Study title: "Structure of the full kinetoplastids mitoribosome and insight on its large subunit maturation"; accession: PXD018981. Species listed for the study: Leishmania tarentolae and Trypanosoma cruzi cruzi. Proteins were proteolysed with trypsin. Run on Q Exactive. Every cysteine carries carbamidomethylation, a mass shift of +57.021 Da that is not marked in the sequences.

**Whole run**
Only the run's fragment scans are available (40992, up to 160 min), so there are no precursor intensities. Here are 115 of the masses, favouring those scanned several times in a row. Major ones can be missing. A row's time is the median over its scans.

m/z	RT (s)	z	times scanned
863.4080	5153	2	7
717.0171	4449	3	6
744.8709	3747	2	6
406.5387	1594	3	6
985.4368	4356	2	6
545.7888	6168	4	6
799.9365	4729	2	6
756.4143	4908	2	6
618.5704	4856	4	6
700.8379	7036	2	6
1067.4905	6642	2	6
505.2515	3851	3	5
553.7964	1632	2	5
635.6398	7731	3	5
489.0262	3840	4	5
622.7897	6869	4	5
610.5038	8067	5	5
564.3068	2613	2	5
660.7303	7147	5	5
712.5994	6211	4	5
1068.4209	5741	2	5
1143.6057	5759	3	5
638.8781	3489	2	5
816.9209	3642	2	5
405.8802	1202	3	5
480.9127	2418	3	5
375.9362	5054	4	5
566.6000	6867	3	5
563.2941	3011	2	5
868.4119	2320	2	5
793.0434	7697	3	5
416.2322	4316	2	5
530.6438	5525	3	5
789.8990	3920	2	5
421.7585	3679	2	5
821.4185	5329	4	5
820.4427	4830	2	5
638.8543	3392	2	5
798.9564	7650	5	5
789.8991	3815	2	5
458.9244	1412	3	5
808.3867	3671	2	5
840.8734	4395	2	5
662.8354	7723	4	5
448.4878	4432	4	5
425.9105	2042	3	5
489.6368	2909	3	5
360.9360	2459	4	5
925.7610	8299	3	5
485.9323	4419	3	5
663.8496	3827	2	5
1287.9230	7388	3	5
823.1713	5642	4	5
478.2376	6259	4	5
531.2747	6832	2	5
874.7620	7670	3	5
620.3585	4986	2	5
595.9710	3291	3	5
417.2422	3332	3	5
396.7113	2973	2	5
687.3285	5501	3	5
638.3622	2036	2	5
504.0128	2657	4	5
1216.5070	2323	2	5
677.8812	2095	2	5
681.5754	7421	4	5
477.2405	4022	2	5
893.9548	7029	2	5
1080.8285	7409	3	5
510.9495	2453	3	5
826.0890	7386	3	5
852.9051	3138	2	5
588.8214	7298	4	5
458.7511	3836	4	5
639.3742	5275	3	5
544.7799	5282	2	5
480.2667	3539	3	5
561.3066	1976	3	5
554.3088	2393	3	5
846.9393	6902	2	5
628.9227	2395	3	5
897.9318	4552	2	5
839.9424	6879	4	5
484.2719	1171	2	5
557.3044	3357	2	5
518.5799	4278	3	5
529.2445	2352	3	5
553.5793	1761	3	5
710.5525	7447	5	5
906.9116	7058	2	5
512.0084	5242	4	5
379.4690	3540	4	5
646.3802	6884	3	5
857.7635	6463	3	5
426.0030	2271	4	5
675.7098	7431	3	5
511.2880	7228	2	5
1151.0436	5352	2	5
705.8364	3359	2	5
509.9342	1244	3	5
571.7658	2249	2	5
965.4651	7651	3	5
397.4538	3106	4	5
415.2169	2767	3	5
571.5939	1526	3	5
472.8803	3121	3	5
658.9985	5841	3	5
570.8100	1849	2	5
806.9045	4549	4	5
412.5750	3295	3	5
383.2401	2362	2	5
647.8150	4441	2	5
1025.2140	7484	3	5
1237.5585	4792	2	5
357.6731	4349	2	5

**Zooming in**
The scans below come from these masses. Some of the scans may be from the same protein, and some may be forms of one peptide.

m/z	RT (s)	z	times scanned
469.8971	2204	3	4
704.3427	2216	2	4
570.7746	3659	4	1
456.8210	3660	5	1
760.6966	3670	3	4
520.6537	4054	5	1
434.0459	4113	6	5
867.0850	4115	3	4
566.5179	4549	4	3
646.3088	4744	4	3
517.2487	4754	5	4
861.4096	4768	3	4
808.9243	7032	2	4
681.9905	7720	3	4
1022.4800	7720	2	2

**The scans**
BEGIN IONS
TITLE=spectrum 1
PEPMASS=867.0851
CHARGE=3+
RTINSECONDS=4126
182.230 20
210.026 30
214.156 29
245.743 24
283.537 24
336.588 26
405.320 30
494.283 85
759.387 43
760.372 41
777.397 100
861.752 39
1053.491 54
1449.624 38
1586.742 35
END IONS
Assignments: 777.397 (y(6)), 494.283 (y(3)), 1053.491 (b(19)(2+)), 759.387 (y(6)-H2O), 760.372 (y(6)-NH3), 1586.742 (b(14)), 214.156 (a(2))
Possible identities: {"QLSSDGEREAFTQHHVPADRYR": "60%"}

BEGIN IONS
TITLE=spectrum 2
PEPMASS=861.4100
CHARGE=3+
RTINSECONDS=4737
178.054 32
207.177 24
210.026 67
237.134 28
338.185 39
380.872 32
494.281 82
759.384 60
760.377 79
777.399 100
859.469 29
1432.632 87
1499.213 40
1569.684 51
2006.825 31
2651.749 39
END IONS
Assignments: 777.399 (y(6)), 1432.632 (b(13)), 494.281 (y(3)), 760.377 (y(6)-NH3), 759.384 (y(6)-H2O), 1569.684 (b(14)), 338.185 (y(2)), 237.134 (internal-HV)
Possible identities: {"[Gln->pyro-Glu]-QLSSDGEREAFTQHHVPADRYR": "60%"}

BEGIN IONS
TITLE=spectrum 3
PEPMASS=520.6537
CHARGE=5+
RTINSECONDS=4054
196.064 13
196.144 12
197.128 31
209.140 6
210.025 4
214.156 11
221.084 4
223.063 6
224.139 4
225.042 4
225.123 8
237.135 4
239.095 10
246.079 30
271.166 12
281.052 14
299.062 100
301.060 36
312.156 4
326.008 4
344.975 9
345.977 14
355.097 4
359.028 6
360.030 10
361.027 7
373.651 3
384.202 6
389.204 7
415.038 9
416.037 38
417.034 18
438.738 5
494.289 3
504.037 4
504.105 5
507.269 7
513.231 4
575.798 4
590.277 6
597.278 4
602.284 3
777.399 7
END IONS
Assignments: 214.156 (a(2)), 225.123 (b(2)-NH3), 389.204 (y(6)(2+)), 777.399 (y(6)), 507.269 (y(8)(2+)), 384.202 (y(9)(3+)), 438.738 (y(7)(2+)), 513.231 (b(5)-H2O), 224.139 (b(2)-H2O), 575.798 (y(9)(2+)), 312.156 (b(3)-NH3), 494.289 (y(3))
Possible identities: {"QLSSDGEREAFTQHHVPADRYR": "60%"}

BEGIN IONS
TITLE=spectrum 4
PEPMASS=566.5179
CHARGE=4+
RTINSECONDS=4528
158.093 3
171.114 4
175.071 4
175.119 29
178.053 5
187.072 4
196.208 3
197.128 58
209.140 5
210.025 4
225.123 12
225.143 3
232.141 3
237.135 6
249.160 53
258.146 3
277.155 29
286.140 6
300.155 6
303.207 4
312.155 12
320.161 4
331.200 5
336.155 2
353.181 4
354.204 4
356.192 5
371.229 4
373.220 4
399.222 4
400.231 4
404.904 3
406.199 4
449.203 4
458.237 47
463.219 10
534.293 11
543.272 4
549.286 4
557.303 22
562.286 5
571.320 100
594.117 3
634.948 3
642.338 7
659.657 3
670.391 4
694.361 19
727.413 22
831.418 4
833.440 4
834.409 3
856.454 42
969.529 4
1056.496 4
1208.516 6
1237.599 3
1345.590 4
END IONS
Assignments: 197.128 (a(2)), 458.237 (y(4)), 175.119 (y(1)), 557.303 (y(5)), 694.361 (y(6)), 225.123 (b(2)), 312.155 (b(3)), 449.203 (internal-EAFT), 831.418 (y(7)), 320.161 (internal-AFT), 158.093 (y(1)-NH3)
Possible identities: {"[Gln->pyro-Glu]-QLSSDGEREAFTQHHVPADR": "90%"}
Likely co-fragmented peptide: YLEGVPTPTR, charge 2, m/z 566.81; its peaks: 277.155 (b(2)), 373.220 (y(3)), 406.199 (b(3)), 463.219 (b(4)), 562.286 (b(5)), 571.320 (y(5)), 670.391 (y(6)), 727.413 (y(7)), 856.454 (y(8)), 969.529 (y(9))

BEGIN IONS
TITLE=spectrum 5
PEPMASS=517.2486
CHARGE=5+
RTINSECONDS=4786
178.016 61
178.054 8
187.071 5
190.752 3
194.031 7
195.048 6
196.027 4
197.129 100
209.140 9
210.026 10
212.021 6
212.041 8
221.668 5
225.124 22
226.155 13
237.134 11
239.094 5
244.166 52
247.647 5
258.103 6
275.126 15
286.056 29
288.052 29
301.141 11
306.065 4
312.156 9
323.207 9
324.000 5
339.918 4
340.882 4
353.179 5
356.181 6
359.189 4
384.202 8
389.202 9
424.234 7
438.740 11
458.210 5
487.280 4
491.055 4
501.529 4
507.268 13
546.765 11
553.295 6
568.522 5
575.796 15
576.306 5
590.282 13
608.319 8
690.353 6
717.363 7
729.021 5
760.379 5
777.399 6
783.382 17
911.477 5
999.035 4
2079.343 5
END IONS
Compared with scan 4, the neutral mass is about 319.16 Da heavier. Recurring here: that scan's b(2) and b(3). Moved by the same mass: scan 4's y(4) to 777.399 (y(6) here).
Assignments: 197.129 (a(2)), 225.124 (b(2)), 575.796 (y(9)(2+)), 507.268 (y(8)(2+)), 438.740 (y(7)(2+)), 312.156 (b(3)), 389.202 (y(6)(2+)), 384.202 (y(9)(3+)), 690.353 (y(11)(2+)), 777.399 (y(6)), 247.647 (y(3)(2+)), 760.379 (y(6)-NH3)
Possible identities: {"[Gln->pyro-Glu]-QLSSDGEREAFTQHHVPADRYR": "90%"}

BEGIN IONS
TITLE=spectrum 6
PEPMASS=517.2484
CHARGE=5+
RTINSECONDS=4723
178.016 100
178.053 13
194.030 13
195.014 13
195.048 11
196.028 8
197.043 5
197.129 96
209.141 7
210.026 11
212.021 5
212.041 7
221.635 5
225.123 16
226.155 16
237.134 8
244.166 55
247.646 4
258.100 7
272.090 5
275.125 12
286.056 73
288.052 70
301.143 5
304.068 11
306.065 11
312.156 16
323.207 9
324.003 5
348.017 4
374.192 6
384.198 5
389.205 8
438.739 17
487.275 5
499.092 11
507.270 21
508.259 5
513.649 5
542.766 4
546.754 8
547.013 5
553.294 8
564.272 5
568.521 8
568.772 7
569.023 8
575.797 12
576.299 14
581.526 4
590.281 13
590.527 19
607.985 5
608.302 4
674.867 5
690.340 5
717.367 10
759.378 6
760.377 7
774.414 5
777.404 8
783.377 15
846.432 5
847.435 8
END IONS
Same precursor as scan 5. The peaks in common include scan 5's y(3)(2+), y(6), y(6)(2+), y(7)(2+), y(8)(2+), y(9)(2+), y(9)(3+) and y(11)(2+).
Assignments: 197.129 (a(2)), 507.270 (y(8)(2+)), 438.739 (y(7)(2+)), 225.123 (b(2)), 312.156 (b(3)), 576.299 (y(9)(2+)+i), 575.797 (y(9)(2+)), 389.205 (y(6)(2+)), 777.404 (y(6)), 760.377 (y(6)-NH3), 374.192 (internal-HHV), 690.340 (y(11)(2+)), 513.649 (prec-H2O(5+)), 384.198 (y(9)(3+)), 247.646 (y(3)(2+))
Possible identities: {"[Gln->pyro-Glu]-QLSSDGEREAFTQHHVPADRYR": "90%"}

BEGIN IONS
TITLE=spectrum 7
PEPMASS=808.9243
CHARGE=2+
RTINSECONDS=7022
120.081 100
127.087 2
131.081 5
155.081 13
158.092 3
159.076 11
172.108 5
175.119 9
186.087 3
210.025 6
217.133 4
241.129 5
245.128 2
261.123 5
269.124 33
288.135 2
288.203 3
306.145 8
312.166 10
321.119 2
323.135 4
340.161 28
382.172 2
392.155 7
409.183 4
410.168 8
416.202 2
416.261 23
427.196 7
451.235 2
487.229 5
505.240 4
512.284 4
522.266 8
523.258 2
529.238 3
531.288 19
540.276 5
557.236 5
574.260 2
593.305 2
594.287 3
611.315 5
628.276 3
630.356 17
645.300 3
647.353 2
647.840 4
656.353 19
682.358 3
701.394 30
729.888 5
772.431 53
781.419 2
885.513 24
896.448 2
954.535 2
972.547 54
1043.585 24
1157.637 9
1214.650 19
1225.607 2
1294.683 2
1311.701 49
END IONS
Assignments: 120.081 (imm. F), 972.547 (y(9)), 772.431 (y(7)), 1311.701 (y(13)), 269.124 (internal-PGN), 701.394 (y(6)), 340.161 (internal-PGNA), 885.513 (y(8)), 1043.585 (y(10)), 416.261 (y(3)), 1214.650 (y(12)), 531.288 (y(4)), 656.353 (y(13)(2+)), 630.356 (y(5)), 155.081 (internal-PG), 159.076 (b(2)), 1157.637 (y(11)), 175.119 (y(1)), 306.145 (b(3)), 427.196 (internal-PGNAS), 131.081 (a(2)), 557.236 (b(6)-NH3), 729.888 (y(14)(2+)), 540.276 (internal-PGNASL), 647.840 (y(13)-NH3(2+)), 217.133 (internal-FP-CO), 628.276 (b(7)-NH3), 288.203 (y(2)), 186.087 (internal-NA), 645.300 (b(7)), 158.092 (y(1)-NH3), 1294.683 (y(13)-NH3), 574.260 (b(6)), 127.087 (internal-PG-CO), 954.535 (y(9)-H2O), 647.353 (y(13)-H2O(2+)), 288.135 (b(3)-H2O), 245.128 (internal-FP)
Possible identities: {"SAFPGNASLAAVDQLR": "99%"}

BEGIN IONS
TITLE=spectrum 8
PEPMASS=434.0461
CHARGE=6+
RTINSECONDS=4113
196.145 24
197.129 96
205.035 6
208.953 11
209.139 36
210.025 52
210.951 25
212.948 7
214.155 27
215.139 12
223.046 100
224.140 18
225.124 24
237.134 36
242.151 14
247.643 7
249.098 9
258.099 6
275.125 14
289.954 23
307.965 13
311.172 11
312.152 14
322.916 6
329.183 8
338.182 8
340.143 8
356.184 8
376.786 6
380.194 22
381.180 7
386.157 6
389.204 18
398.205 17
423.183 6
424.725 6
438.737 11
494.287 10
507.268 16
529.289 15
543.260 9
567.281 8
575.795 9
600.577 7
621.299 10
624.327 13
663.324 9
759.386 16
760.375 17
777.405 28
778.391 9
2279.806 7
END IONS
Compared with scan 5, this peptide measures about 17.03 Da heavier. The peaks in common include that scan's y(3)(2+), y(6), y(6)(2+), y(7)(2+), y(8)(2+) and y(9)(2+). Shifted by that mass: that scan's b(2) to 242.151, b(3) to 329.183.
Assignments: 777.405 (y(6)), 214.155 (a(2)), 225.124 (b(2)-NH3), 380.194 (y(6)-H2O(2+)), 224.140 (b(2)-H2O), 389.204 (y(6)(2+)), 398.205 (b(4)-H2O), 760.375 (y(6)-NH3), 507.268 (y(8)(2+)), 759.386 (y(6)-H2O), 312.152 (b(3)-NH3), 242.151 (b(2)), 438.737 (y(7)(2+)), 311.172 (b(3)-H2O), 494.287 (y(3)), 575.795 (y(9)(2+)), 663.324 (y(5)-NH3), 329.183 (b(3)), 338.182 (y(2)), 567.281 (y(9)-NH3(2+)), 247.643 (y(3)(2+))
Possible identities: {"QLSSDGEREAFTQHHVPADRYR": "90%"}

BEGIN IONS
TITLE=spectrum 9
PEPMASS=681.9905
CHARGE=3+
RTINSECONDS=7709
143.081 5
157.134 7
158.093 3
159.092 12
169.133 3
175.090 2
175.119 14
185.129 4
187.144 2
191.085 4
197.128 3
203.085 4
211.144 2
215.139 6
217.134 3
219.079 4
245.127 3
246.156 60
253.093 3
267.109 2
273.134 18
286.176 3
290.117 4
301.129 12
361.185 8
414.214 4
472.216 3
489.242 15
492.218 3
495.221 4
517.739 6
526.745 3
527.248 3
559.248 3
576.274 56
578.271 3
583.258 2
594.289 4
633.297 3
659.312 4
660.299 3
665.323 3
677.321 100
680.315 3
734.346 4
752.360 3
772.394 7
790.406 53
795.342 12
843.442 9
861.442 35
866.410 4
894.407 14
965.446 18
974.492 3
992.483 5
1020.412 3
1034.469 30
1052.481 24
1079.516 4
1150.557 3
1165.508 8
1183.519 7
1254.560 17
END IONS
Assignments: 677.321 (y(6)), 246.156 (y(2)), 576.274 (y(5)), 790.406 (y(7)), 861.442 (y(8)), 1034.469 (b(9)-H2O), 1052.481 (b(9)), 273.134 (a(2)), 965.446 (b(8)), 1254.560 (b(11)), 489.242 (y(4)), 894.407 (b(7)), 175.119 (y(1)), 795.342 (b(6)), 159.092 (imm. W), 301.129 (b(2)), 361.185 (y(3)), 1165.508 (b(10)-H2O), 157.134 (internal-AL-CO), 772.394 (y(7)-H2O), 1183.519 (b(10)), 517.739 (b(9)-H2O(2+)), 215.139 (internal-LT), 992.483 (y(9)), 290.117 (internal-ASM), 866.410 (a(7)), 219.079 (internal-SM), 1079.516 (y(10)), 495.221 (internal-LEHD), 414.214 (b(3)), 191.085 (internal-SM-CO), 203.085 (internal-MA), 185.129 (internal-AL), 659.312 (y(6)-H2O), 660.299 (y(6)-NH3), 680.315 (b(5)), 197.128 (internal-LT-H2O), 158.093 (y(1)-NH3), 527.248 (b(9)(2+)+i), 1150.557 (y(11)), 253.093 (internal-HD), 526.745 (b(9)(2+)), 245.127 (y(4)(2+)), 559.248 (y(5)-NH3), 472.216 (y(4)-NH3), 286.176 (internal-ALT), 583.258 (b(10)-H2O(2+)), 175.090 (internal-MA-CO), 267.109 (internal-EH), 187.144 (internal-LT-CO)
Possible identities: {"NWLEHDVASMALTSQDAR": "99%"}

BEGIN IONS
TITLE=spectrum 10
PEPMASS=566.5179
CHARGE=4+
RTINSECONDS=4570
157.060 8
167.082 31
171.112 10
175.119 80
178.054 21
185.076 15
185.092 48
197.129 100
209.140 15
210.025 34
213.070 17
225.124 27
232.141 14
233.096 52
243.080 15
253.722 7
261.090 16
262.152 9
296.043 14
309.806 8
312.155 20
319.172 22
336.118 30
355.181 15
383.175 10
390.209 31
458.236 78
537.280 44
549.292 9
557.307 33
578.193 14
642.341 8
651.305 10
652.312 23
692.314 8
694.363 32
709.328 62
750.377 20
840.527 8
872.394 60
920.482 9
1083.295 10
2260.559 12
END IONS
The same precursor as scan 4. Recurring here: scan 4's b(2), b(3), y(1), y(4), y(5) and y(6).
Assignments: 197.129 (a(2)), 175.119 (y(1)), 458.236 (y(4)), 557.307 (y(5)), 694.363 (y(6)), 225.124 (b(2)), 312.155 (b(3)), 651.305 (y(17)(3+))
Possible identities: {"[Gln->pyro-Glu]-QLSSDGEREAFTQHHVPADR": "90%"}

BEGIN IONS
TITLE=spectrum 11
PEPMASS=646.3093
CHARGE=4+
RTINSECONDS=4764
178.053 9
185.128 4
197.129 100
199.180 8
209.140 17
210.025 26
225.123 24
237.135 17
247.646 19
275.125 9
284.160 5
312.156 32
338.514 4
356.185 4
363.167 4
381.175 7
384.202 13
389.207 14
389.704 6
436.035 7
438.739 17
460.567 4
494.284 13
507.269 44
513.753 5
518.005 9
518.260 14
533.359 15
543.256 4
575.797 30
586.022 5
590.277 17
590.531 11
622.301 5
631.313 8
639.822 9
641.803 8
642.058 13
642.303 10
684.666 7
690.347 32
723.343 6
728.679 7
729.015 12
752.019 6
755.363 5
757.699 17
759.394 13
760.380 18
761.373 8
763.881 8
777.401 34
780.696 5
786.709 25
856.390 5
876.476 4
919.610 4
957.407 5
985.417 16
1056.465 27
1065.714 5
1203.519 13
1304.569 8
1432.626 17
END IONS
The same neutral mass as scan 5, in a different charge state and at about the same time. Shared peaks include scan 5's y(3)(2+), y(6), y(6)(2+), y(7)(2+), y(8)(2+), y(9)(2+), y(9)(3+) and y(11)(2+).
Assignments: 197.129 (a(2)), 507.269 (y(8)(2+)), 777.401 (y(6)), 690.347 (y(11)(2+)), 312.156 (b(3)), 575.797 (y(9)(2+)), 1056.465 (b(10)), 786.709 (y(20)(3+)), 225.123 (b(2)), 247.646 (y(3)(2+)), 760.380 (y(6)-NH3), 757.699 (y(19)(3+)), 590.277 (y(20)(4+)), 438.739 (y(7)(2+)), 209.140 (internal-HV-CO), 237.135 (internal-HV), 1432.626 (b(13)), 985.417 (b(9)), 389.207 (y(6)(2+)), 1203.519 (b(11)), 759.394 (y(6)-H2O), 494.284 (y(3)), 642.058 (prec-NH3(4+)), 384.202 (y(9)(3+)), 729.015 (y(18)(3+)+i), 590.531 (y(20)(4+)+i), 642.303 (prec-NH3(4+)+i), 275.125 (internal-HH), 639.822 (y(10)(2+)), 641.803 (prec-H2O(4+)), 763.881 (y(12)(2+)), 1304.569 (b(12)), 631.313 (y(10)-NH3(2+)), 381.175 (b(4)-H2O), 728.679 (y(18)(3+)), 755.363 (y(12)-NH3(2+)), 856.390 (b(8)), 284.160 (a(3)), 876.476 (y(7)), 338.514 (y(8)(3+)), 460.567 (y(11)(3+))
Possible identities: {"[Gln->pyro-Glu]-QLSSDGEREAFTQHHVPADRYR": "99%"}

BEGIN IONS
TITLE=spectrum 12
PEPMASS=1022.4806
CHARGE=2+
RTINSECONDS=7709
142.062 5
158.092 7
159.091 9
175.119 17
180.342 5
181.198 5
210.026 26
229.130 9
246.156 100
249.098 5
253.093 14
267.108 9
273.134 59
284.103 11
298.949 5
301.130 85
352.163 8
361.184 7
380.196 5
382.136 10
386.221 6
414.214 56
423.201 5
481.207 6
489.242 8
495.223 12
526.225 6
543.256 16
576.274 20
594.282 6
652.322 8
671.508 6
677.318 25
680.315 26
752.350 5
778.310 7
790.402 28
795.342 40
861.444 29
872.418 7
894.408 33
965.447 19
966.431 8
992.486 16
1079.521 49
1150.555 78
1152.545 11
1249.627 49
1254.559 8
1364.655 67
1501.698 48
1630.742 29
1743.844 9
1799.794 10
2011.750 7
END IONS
The same neutral mass as scan 9, in a different charge state and at about the same time. The peaks in common include that scan's y(4), y(5), y(6), y(7), y(8), y(9), y(10) and y(11).
Assignments: 246.156 (y(2)), 301.130 (b(2)), 1150.555 (y(11)), 1364.655 (y(13)), 273.134 (a(2)), 414.214 (b(3)), 1079.521 (y(10)), 1249.627 (y(12)), 1501.698 (y(14)), 795.342 (b(6)), 894.408 (b(7)), 1630.742 (y(15)), 861.444 (y(8)), 790.402 (y(7)), 680.315 (b(5)), 677.318 (y(6)), 576.274 (y(5)), 965.447 (b(8)), 175.119 (y(1)), 992.486 (y(9)), 543.256 (b(4)), 253.093 (internal-HD), 495.223 (internal-LEHD), 284.103 (b(2)-NH3), 382.136 (internal-EHD), 229.130 (y(2)-NH3), 159.091 (imm. W), 1743.844 (y(16)), 267.108 (internal-EH), 1254.559 (b(11)), 489.242 (y(4)), 652.322 (a(5)), 352.163 (internal-HDV), 872.418 (y(16)(2+)), 778.310 (b(6)-NH3), 158.092 (y(1)-NH3), 361.184 (y(3)), 526.225 (b(4)-NH3), 481.207 (internal-EHDV), 386.221 (a(3)), 380.196 (internal-LEH), 423.201 (internal-HDVA), 249.098 (internal-EH-H2O)
Possible identities: {"NWLEHDVASMALTSQDAR": "99%"}

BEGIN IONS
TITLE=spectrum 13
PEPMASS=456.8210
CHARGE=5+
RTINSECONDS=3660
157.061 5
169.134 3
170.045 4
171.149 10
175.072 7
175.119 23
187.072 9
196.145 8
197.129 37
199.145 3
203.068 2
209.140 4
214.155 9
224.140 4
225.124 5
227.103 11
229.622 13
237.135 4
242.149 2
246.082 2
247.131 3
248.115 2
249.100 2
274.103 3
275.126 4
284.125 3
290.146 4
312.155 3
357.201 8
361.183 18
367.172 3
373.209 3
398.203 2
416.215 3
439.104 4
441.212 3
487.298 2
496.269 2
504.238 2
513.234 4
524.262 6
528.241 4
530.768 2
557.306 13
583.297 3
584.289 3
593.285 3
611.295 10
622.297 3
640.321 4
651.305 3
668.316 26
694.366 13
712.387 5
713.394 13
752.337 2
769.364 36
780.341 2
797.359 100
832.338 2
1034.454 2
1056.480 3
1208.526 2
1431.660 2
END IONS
Against scan 4, this peptide measures about 17.03 Da heavier. Recurring here: scan 4's y(1), y(5) and y(6). Moved by the same mass: scan 4's b(2) to 242.149.
Assignments: 175.119 (y(1)), 361.183 (y(3)), 229.622 (y(4)(2+)), 694.366 (y(6)), 557.306 (y(5)), 214.155 (a(2)), 225.124 (b(2)-NH3), 290.146 (y(2)), 224.140 (b(2)-H2O), 528.241 (b(10)-H2O(2+)), 513.234 (b(5)-H2O), 441.212 (y(4)-NH3), 416.215 (b(4)), 284.125 (internal-PAD), 367.172 (internal-TQH), 651.305 (y(17)(3+)), 312.155 (b(3)-NH3), 622.297 (y(16)(3+)), 398.203 (b(4)-H2O), 1431.660 (b(13)-H2O), 242.149 (b(2)), 530.768 (y(9)(2+))
Possible identities: {"QLSSDGEREAFTQHHVPADR": "99%"}
Likely co-fragmented peptide: RFGYSGEP, charge 2, m/z 456.71; its peaks: 524.262 (b(4)), 611.295 (b(5)), 668.316 (b(6)), 797.359 (b(7))

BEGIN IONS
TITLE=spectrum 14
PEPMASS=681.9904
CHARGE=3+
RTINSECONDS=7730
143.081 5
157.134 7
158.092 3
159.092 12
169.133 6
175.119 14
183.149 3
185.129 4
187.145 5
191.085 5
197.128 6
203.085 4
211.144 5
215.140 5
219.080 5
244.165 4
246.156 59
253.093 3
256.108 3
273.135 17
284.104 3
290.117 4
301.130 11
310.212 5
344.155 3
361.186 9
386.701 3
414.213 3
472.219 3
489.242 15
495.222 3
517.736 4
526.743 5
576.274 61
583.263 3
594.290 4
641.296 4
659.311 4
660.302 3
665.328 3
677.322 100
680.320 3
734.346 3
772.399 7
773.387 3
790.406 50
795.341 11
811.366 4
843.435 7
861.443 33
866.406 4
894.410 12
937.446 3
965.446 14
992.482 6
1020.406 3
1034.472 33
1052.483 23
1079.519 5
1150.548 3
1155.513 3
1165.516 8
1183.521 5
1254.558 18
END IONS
Same precursor as scan 9 and at about the same time. Shared peaks include scan 9's y(4), y(5), y(6), y(7), y(8), y(9), y(10) and y(11).
Assignments: 677.322 (y(6)), 576.274 (y(5)), 246.156 (y(2)), 790.406 (y(7)), 861.443 (y(8)), 1034.472 (b(9)-H2O), 1052.483 (b(9)), 1254.558 (b(11)), 273.135 (a(2)), 489.242 (y(4)), 965.446 (b(8)), 175.119 (y(1)), 894.410 (b(7)), 159.092 (imm. W), 301.130 (b(2)), 795.341 (b(6)), 361.186 (y(3)), 1165.516 (b(10)-H2O), 843.435 (y(8)-H2O), 772.399 (y(7)-H2O), 157.134 (internal-AL-CO), 992.482 (y(9)), 197.128 (internal-LT-H2O), 1079.519 (y(10)), 219.080 (internal-SM), 215.140 (internal-LT), 526.743 (b(9)(2+)), 191.085 (internal-SM-CO), 1183.521 (b(10)), 187.145 (internal-LT-CO), 185.129 (internal-AL), 290.117 (internal-ASM), 659.311 (y(6)-H2O), 203.085 (internal-MA), 517.736 (b(9)-H2O(2+)), 472.219 (y(4)-NH3), 1150.548 (y(11)), 414.213 (b(3)), 253.093 (internal-HD), 680.320 (b(5)), 158.092 (y(1)-NH3), 284.104 (b(2)-NH3), 495.222 (internal-LEHD), 583.263 (b(10)-H2O(2+)), 344.155 (y(3)-NH3), 386.701 (y(7)-H2O(2+))
Possible identities: {"NWLEHDVASMALTSQDAR": "99%"}

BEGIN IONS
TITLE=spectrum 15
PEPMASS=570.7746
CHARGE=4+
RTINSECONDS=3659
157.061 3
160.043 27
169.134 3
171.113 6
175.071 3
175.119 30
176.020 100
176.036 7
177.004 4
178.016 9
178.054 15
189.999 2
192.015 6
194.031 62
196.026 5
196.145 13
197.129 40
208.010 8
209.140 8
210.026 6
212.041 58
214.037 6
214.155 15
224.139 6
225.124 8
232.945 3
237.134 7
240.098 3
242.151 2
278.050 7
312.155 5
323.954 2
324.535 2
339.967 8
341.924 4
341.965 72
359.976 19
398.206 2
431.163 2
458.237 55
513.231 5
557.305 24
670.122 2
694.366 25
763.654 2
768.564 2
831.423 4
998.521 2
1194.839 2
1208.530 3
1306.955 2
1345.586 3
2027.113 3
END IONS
The same neutral mass as scan 13, at another charge and at about the same time. Recurring here: that scan's b(2), y(1), y(5) and y(6).
Assignments: 458.237 (y(4)), 175.119 (y(1)), 694.366 (y(6)), 557.305 (y(5)), 214.155 (a(2)), 225.124 (b(2)-NH3), 224.139 (b(2)-H2O), 513.231 (b(5)-H2O), 312.155 (b(3)-NH3), 831.423 (y(7)), 242.151 (b(2)), 398.206 (b(4)-H2O)
Possible identities: {"QLSSDGEREAFTQHHVPADR": "90%"}

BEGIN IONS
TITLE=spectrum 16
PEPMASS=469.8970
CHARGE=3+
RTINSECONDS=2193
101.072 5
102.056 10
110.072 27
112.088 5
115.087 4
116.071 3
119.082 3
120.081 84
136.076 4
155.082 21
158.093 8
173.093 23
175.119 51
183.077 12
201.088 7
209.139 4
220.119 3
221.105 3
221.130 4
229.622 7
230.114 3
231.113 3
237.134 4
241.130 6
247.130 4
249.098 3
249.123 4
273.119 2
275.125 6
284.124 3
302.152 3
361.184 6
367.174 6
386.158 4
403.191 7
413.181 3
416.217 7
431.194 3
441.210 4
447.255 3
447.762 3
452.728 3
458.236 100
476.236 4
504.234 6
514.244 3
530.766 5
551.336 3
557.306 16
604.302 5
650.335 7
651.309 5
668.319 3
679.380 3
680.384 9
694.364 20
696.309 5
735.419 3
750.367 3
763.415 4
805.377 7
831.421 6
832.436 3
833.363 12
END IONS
Against scan 13, this peptide measures about 872.40 Da lighter. Recurring here: scan 13's y(1), y(3), y(4)(2+), y(5), y(6) and y(9)(2+).
Assignments: 458.236 (y(4)), 120.081 (imm. F), 175.119 (y(1)), 110.072 (imm. H), 173.093 (a(2)), 694.364 (y(6)), 557.306 (y(5)), 833.363 (b(7)-H2O), 183.077 (b(2)-H2O), 102.056 (a(1)), 158.093 (y(1)-NH3), 229.622 (y(4)(2+)), 201.088 (b(2)), 416.217 (y(7)(2+)), 367.174 (internal-TQH), 361.184 (y(3)), 275.125 (internal-HH), 504.234 (internal-TQHH), 831.421 (y(7)), 696.309 (b(6)-H2O), 604.302 (y(10)(2+)), 112.088 (imm. R-NH3), 530.766 (y(9)(2+)), 101.072 (imm. Q), 221.130 (internal-FT-CO), 209.139 (internal-HV-CO), 237.134 (internal-HV), 249.123 (internal-FT), 441.210 (y(4)-NH3), 247.130 (internal-HH-CO), 431.194 (b(4)-H2O), 284.124 (internal-PAD), 514.244 (internal-FTQH), 231.113 (internal-FT-H2O), 230.114 (internal-TQ), 273.119 (y(2)-NH3)
Possible identities: {"EAFTQHHVPADR": "99%"}

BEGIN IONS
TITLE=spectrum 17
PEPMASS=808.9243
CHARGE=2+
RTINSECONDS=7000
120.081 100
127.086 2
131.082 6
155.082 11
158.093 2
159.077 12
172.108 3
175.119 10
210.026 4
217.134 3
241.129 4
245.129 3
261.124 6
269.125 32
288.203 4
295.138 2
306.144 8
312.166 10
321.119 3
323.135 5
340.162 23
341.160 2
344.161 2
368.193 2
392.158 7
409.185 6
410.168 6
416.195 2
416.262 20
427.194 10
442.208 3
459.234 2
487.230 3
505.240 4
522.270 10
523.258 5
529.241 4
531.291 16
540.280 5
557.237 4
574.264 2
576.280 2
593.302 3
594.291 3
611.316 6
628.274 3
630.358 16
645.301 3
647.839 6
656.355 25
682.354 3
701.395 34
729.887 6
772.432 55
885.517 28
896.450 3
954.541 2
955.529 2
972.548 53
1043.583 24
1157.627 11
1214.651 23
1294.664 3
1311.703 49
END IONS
Same precursor as scan 7 and at about the same time. Shared peaks include scan 7's y(8), y(9), y(10), y(11), y(12), y(13), y(13)(2+) and y(14)(2+).
Assignments: 120.081 (imm. F), 772.432 (y(7)), 972.548 (y(9)), 1311.703 (y(13)), 701.395 (y(6)), 269.125 (internal-PGN), 885.517 (y(8)), 656.355 (y(13)(2+)), 1043.583 (y(10)), 340.162 (internal-PGNA), 1214.651 (y(12)), 416.262 (y(3)), 630.358 (y(5)), 531.291 (y(4)), 159.077 (b(2)), 1157.627 (y(11)), 155.082 (internal-PG), 427.194 (internal-PGNAS), 175.119 (y(1)), 306.144 (b(3)), 131.082 (a(2)), 647.839 (y(13)-NH3(2+)), 729.887 (y(14)(2+)), 540.280 (internal-PGNASL), 557.237 (b(6)-NH3), 288.203 (y(2)), 442.208 (b(5)-H2O), 628.274 (b(7)-NH3), 645.301 (b(7)), 217.134 (internal-FP-CO), 245.129 (internal-FP), 127.086 (internal-PG-CO), 416.195 (internal-FPGN), 954.541 (y(9)-H2O), 574.264 (b(6)), 955.529 (y(9)-NH3), 158.093 (y(1)-NH3)
Possible identities: {"SAFPGNASLAAVDQLR": "99%"}

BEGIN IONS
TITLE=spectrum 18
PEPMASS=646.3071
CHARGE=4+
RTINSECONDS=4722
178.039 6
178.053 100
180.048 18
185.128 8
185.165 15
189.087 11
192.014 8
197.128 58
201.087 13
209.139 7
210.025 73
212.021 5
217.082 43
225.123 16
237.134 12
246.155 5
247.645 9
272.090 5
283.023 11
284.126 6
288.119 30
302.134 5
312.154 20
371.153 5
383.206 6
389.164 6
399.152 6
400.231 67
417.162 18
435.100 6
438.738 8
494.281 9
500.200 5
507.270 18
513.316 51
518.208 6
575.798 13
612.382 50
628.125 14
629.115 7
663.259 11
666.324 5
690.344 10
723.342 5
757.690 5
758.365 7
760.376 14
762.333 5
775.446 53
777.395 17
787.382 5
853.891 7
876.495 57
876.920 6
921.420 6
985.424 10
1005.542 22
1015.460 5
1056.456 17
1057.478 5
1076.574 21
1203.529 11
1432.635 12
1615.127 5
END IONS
The same neutral mass as scan 6, at another charge and at about the same time. Recurring here: scan 6's b(2), b(3), y(3)(2+), y(6), y(7)(2+), y(8)(2+), y(9)(2+) and y(11)(2+).
Assignments: 197.128 (a(2)), 312.154 (b(3)), 507.270 (y(8)(2+)), 1056.456 (b(10)), 777.395 (y(6)), 225.123 (b(2)), 760.376 (y(6)-NH3), 575.798 (y(9)(2+)), 1432.635 (b(13)), 1203.529 (b(11)), 985.424 (b(9)), 690.344 (y(11)(2+)), 247.645 (y(3)(2+)), 494.281 (y(3)), 438.738 (y(7)(2+)), 853.891 (b(15)(2+)), 284.126 (internal-PAD), 757.690 (y(19)(3+))
Possible identities: {"[Gln->pyro-Glu]-QLSSDGEREAFTQHHVPADRYR": "90%"}
Likely co-fragmented peptide: TDAETYVLPQR, charge 2, m/z 646.83; its peaks: 217.082 (b(2)), 288.119 (b(3)), 400.231 (y(3)), 417.162 (b(4)), 513.316 (y(4)), 518.208 (b(5)), 612.382 (y(5)), 775.446 (y(6)), 876.495 (y(7)), 1005.542 (y(8)), 1076.574 (y(9))

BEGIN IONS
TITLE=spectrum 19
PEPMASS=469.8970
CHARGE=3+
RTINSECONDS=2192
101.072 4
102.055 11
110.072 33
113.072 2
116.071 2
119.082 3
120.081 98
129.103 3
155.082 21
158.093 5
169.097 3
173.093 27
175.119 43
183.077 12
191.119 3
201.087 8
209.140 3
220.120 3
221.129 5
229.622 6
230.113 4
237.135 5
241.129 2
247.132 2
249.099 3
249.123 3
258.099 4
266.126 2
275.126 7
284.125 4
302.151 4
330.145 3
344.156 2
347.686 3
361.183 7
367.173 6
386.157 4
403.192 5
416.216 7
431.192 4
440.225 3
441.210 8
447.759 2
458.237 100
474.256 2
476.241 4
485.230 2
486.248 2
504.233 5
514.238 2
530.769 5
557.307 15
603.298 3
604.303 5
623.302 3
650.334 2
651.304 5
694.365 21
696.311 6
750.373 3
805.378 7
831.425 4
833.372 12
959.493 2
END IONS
Same precursor as scan 16 and at about the same time. The peaks in common include that scan's y(4), y(4)(2+), y(5), y(6), y(7), y(7)(2+), y(9)(2+) and y(10)(2+).
Assignments: 458.237 (y(4)), 120.081 (imm. F), 175.119 (y(1)), 110.072 (imm. H), 173.093 (a(2)), 694.365 (y(6)), 557.307 (y(5)), 183.077 (b(2)-H2O), 833.372 (b(7)-H2O), 102.055 (a(1)), 441.210 (y(4)-NH3), 201.087 (b(2)), 361.183 (y(3)), 275.126 (internal-HH), 416.216 (y(7)(2+)), 367.173 (internal-TQH), 229.622 (y(4)(2+)), 696.311 (b(6)-H2O), 158.093 (y(1)-NH3), 604.303 (y(10)(2+)), 221.129 (internal-FT-CO), 504.233 (internal-TQHH), 237.135 (internal-HV), 530.769 (y(9)(2+)), 284.125 (internal-PAD), 831.425 (y(7)), 101.072 (imm. Q), 230.113 (internal-TQ), 431.192 (b(4)-H2O), 249.123 (internal-FT), 209.140 (internal-HV-CO), 440.225 (y(4)-H2O), 169.097 (internal-PA), 330.145 (b(3)-H2O), 347.686 (y(6)(2+)), 247.132 (internal-HH-CO), 514.238 (internal-FTQH), 266.126 (internal-QH), 344.156 (y(3)-NH3)
Possible identities: {"EAFTQHHVPADR": "99%"}

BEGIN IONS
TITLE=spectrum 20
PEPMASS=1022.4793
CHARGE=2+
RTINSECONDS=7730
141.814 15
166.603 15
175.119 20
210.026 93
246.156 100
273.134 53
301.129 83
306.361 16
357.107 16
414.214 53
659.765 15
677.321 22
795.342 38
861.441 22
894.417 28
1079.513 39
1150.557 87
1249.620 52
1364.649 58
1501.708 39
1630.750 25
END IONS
Same precursor as scan 12 and at about the same time. Shared peaks include scan 12's y(6), y(8), y(10), y(11), y(12), y(13), y(14) and y(15).
Assignments: 246.156 (y(2)), 1150.557 (y(11)), 301.129 (b(2)), 1364.649 (y(13)), 414.214 (b(3)), 273.134 (a(2)), 1249.620 (y(12)), 1079.513 (y(10)), 1501.708 (y(14)), 795.342 (b(6)), 894.417 (b(7)), 1630.750 (y(15)), 861.441 (y(8)), 677.321 (y(6)), 175.119 (y(1))
Possible identities: {"NWLEHDVASMALTSQDAR": "99%"}

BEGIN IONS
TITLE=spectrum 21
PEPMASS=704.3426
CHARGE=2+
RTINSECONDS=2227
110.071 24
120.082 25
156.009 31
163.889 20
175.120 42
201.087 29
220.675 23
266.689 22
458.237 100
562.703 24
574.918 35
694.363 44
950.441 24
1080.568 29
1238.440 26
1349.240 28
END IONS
Same neutral mass as scan 16, in a different charge state. The peaks in common include scan 16's b(2), y(1), y(4) and y(6).
Assignments: 458.237 (y(4)), 694.363 (y(6)), 175.120 (y(1)), 201.087 (b(2)), 120.082 (imm. F), 950.441 (b(8)), 110.071 (imm. H)
Possible identities: {"EAFTQHHVPADR": "90%"}

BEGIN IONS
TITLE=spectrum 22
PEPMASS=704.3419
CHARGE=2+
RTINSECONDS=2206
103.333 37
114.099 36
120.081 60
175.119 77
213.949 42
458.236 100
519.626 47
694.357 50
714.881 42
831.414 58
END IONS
Same neutral mass as scan 16, in a different charge state and at about the same time. Shared peaks include that scan's y(1), y(4), y(6) and y(7).
Assignments: 458.236 (y(4)), 175.119 (y(1)), 120.081 (imm. F), 831.414 (y(7)), 694.357 (y(6))
Possible identities: {"EAFTQHHVPADR": "90%"}

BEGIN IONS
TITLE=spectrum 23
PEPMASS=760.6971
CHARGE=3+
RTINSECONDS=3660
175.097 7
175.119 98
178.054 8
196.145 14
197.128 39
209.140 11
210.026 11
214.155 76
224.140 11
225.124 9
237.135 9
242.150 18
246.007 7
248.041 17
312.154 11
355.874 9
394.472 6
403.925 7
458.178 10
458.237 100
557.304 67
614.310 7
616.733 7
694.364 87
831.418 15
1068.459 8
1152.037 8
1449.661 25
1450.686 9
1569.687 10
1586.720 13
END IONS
Same neutral mass as scan 15, in a different charge state and at about the same time. The peaks in common include that scan's b(2), y(1), y(4), y(5), y(6) and y(7).
Assignments: 458.237 (y(4)), 175.119 (y(1)), 694.364 (y(6)), 214.155 (a(2)), 557.304 (y(5)), 197.128 (internal-VP), 1449.661 (b(13)), 242.150 (b(2)), 831.418 (y(7)), 1586.720 (b(14)), 224.140 (b(2)-H2O), 209.140 (internal-HV-CO), 312.154 (b(3)-NH3), 1569.687 (b(14)-NH3), 237.135 (internal-HV), 225.124 (b(2)-NH3)
Possible identities: {"QLSSDGEREAFTQHHVPADR": "90%"}

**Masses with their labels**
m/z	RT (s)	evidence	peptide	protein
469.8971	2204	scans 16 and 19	EAFTQHHVPADR	Uncharacterized protein (A0A640KKQ5)
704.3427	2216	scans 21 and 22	EAFTQHHVPADR	Uncharacterized protein (A0A640KKQ5)
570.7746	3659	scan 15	QLSSDGEREAFTQHHVPADR	Uncharacterized protein (A0A640KKQ5)
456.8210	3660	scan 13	QLSSDGEREAFTQHHVPADR	Uncharacterized protein (A0A640KKQ5)
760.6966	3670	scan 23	QLSSDGEREAFTQHHVPADR	Uncharacterized protein (A0A640KKQ5)
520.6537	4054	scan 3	QLSSDGEREAFTQHHVPADRYR (uncertain)	Uncharacterized protein (A0A640KKQ5), if the peptide is right
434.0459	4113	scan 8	QLSSDGEREAFTQHHVPADRYR	Uncharacterized protein (A0A640KKQ5)
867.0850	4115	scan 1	QLSSDGEREAFTQHHVPADRYR (uncertain)	Uncharacterized protein (A0A640KKQ5), if the peptide is right
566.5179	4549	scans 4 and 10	[Gln->pyro-Glu]-QLSSDGEREAFTQHHVPADR	Uncharacterized protein (A0A640KKQ5)
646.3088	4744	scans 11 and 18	[Gln->pyro-Glu]-QLSSDGEREAFTQHHVPADRYR	Uncharacterized protein (A0A640KKQ5)
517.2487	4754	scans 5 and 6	[Gln->pyro-Glu]-QLSSDGEREAFTQHHVPADRYR	Uncharacterized protein (A0A640KKQ5)
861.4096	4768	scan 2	[Gln->pyro-Glu]-QLSSDGEREAFTQHHVPADRYR (uncertain)	Uncharacterized protein (A0A640KKQ5), if the peptide is right
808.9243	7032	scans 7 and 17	SAFPGNASLAAVDQLR	Uncharacterized protein (A0A640KKQ5)
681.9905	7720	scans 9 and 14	NWLEHDVASMALTSQDAR	Uncharacterized protein (A0A640KKQ5)
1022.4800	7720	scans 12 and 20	NWLEHDVASMALTSQDAR	Uncharacterized protein (A0A640KKQ5)

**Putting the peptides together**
- Scans 4, 5, 6, 7, 8, 9, 10, 11, 12, 13, 14, 15, 16, 17, 18, 19, 20, 21, 22 and 23: 5 peptides of Uncharacterized protein (LtaPh_2719700, A0A640KKQ5). These scans cover residues 174-191 and 196-233 of its 1249 residues. Scans 1, 2 and 3 may belong here too.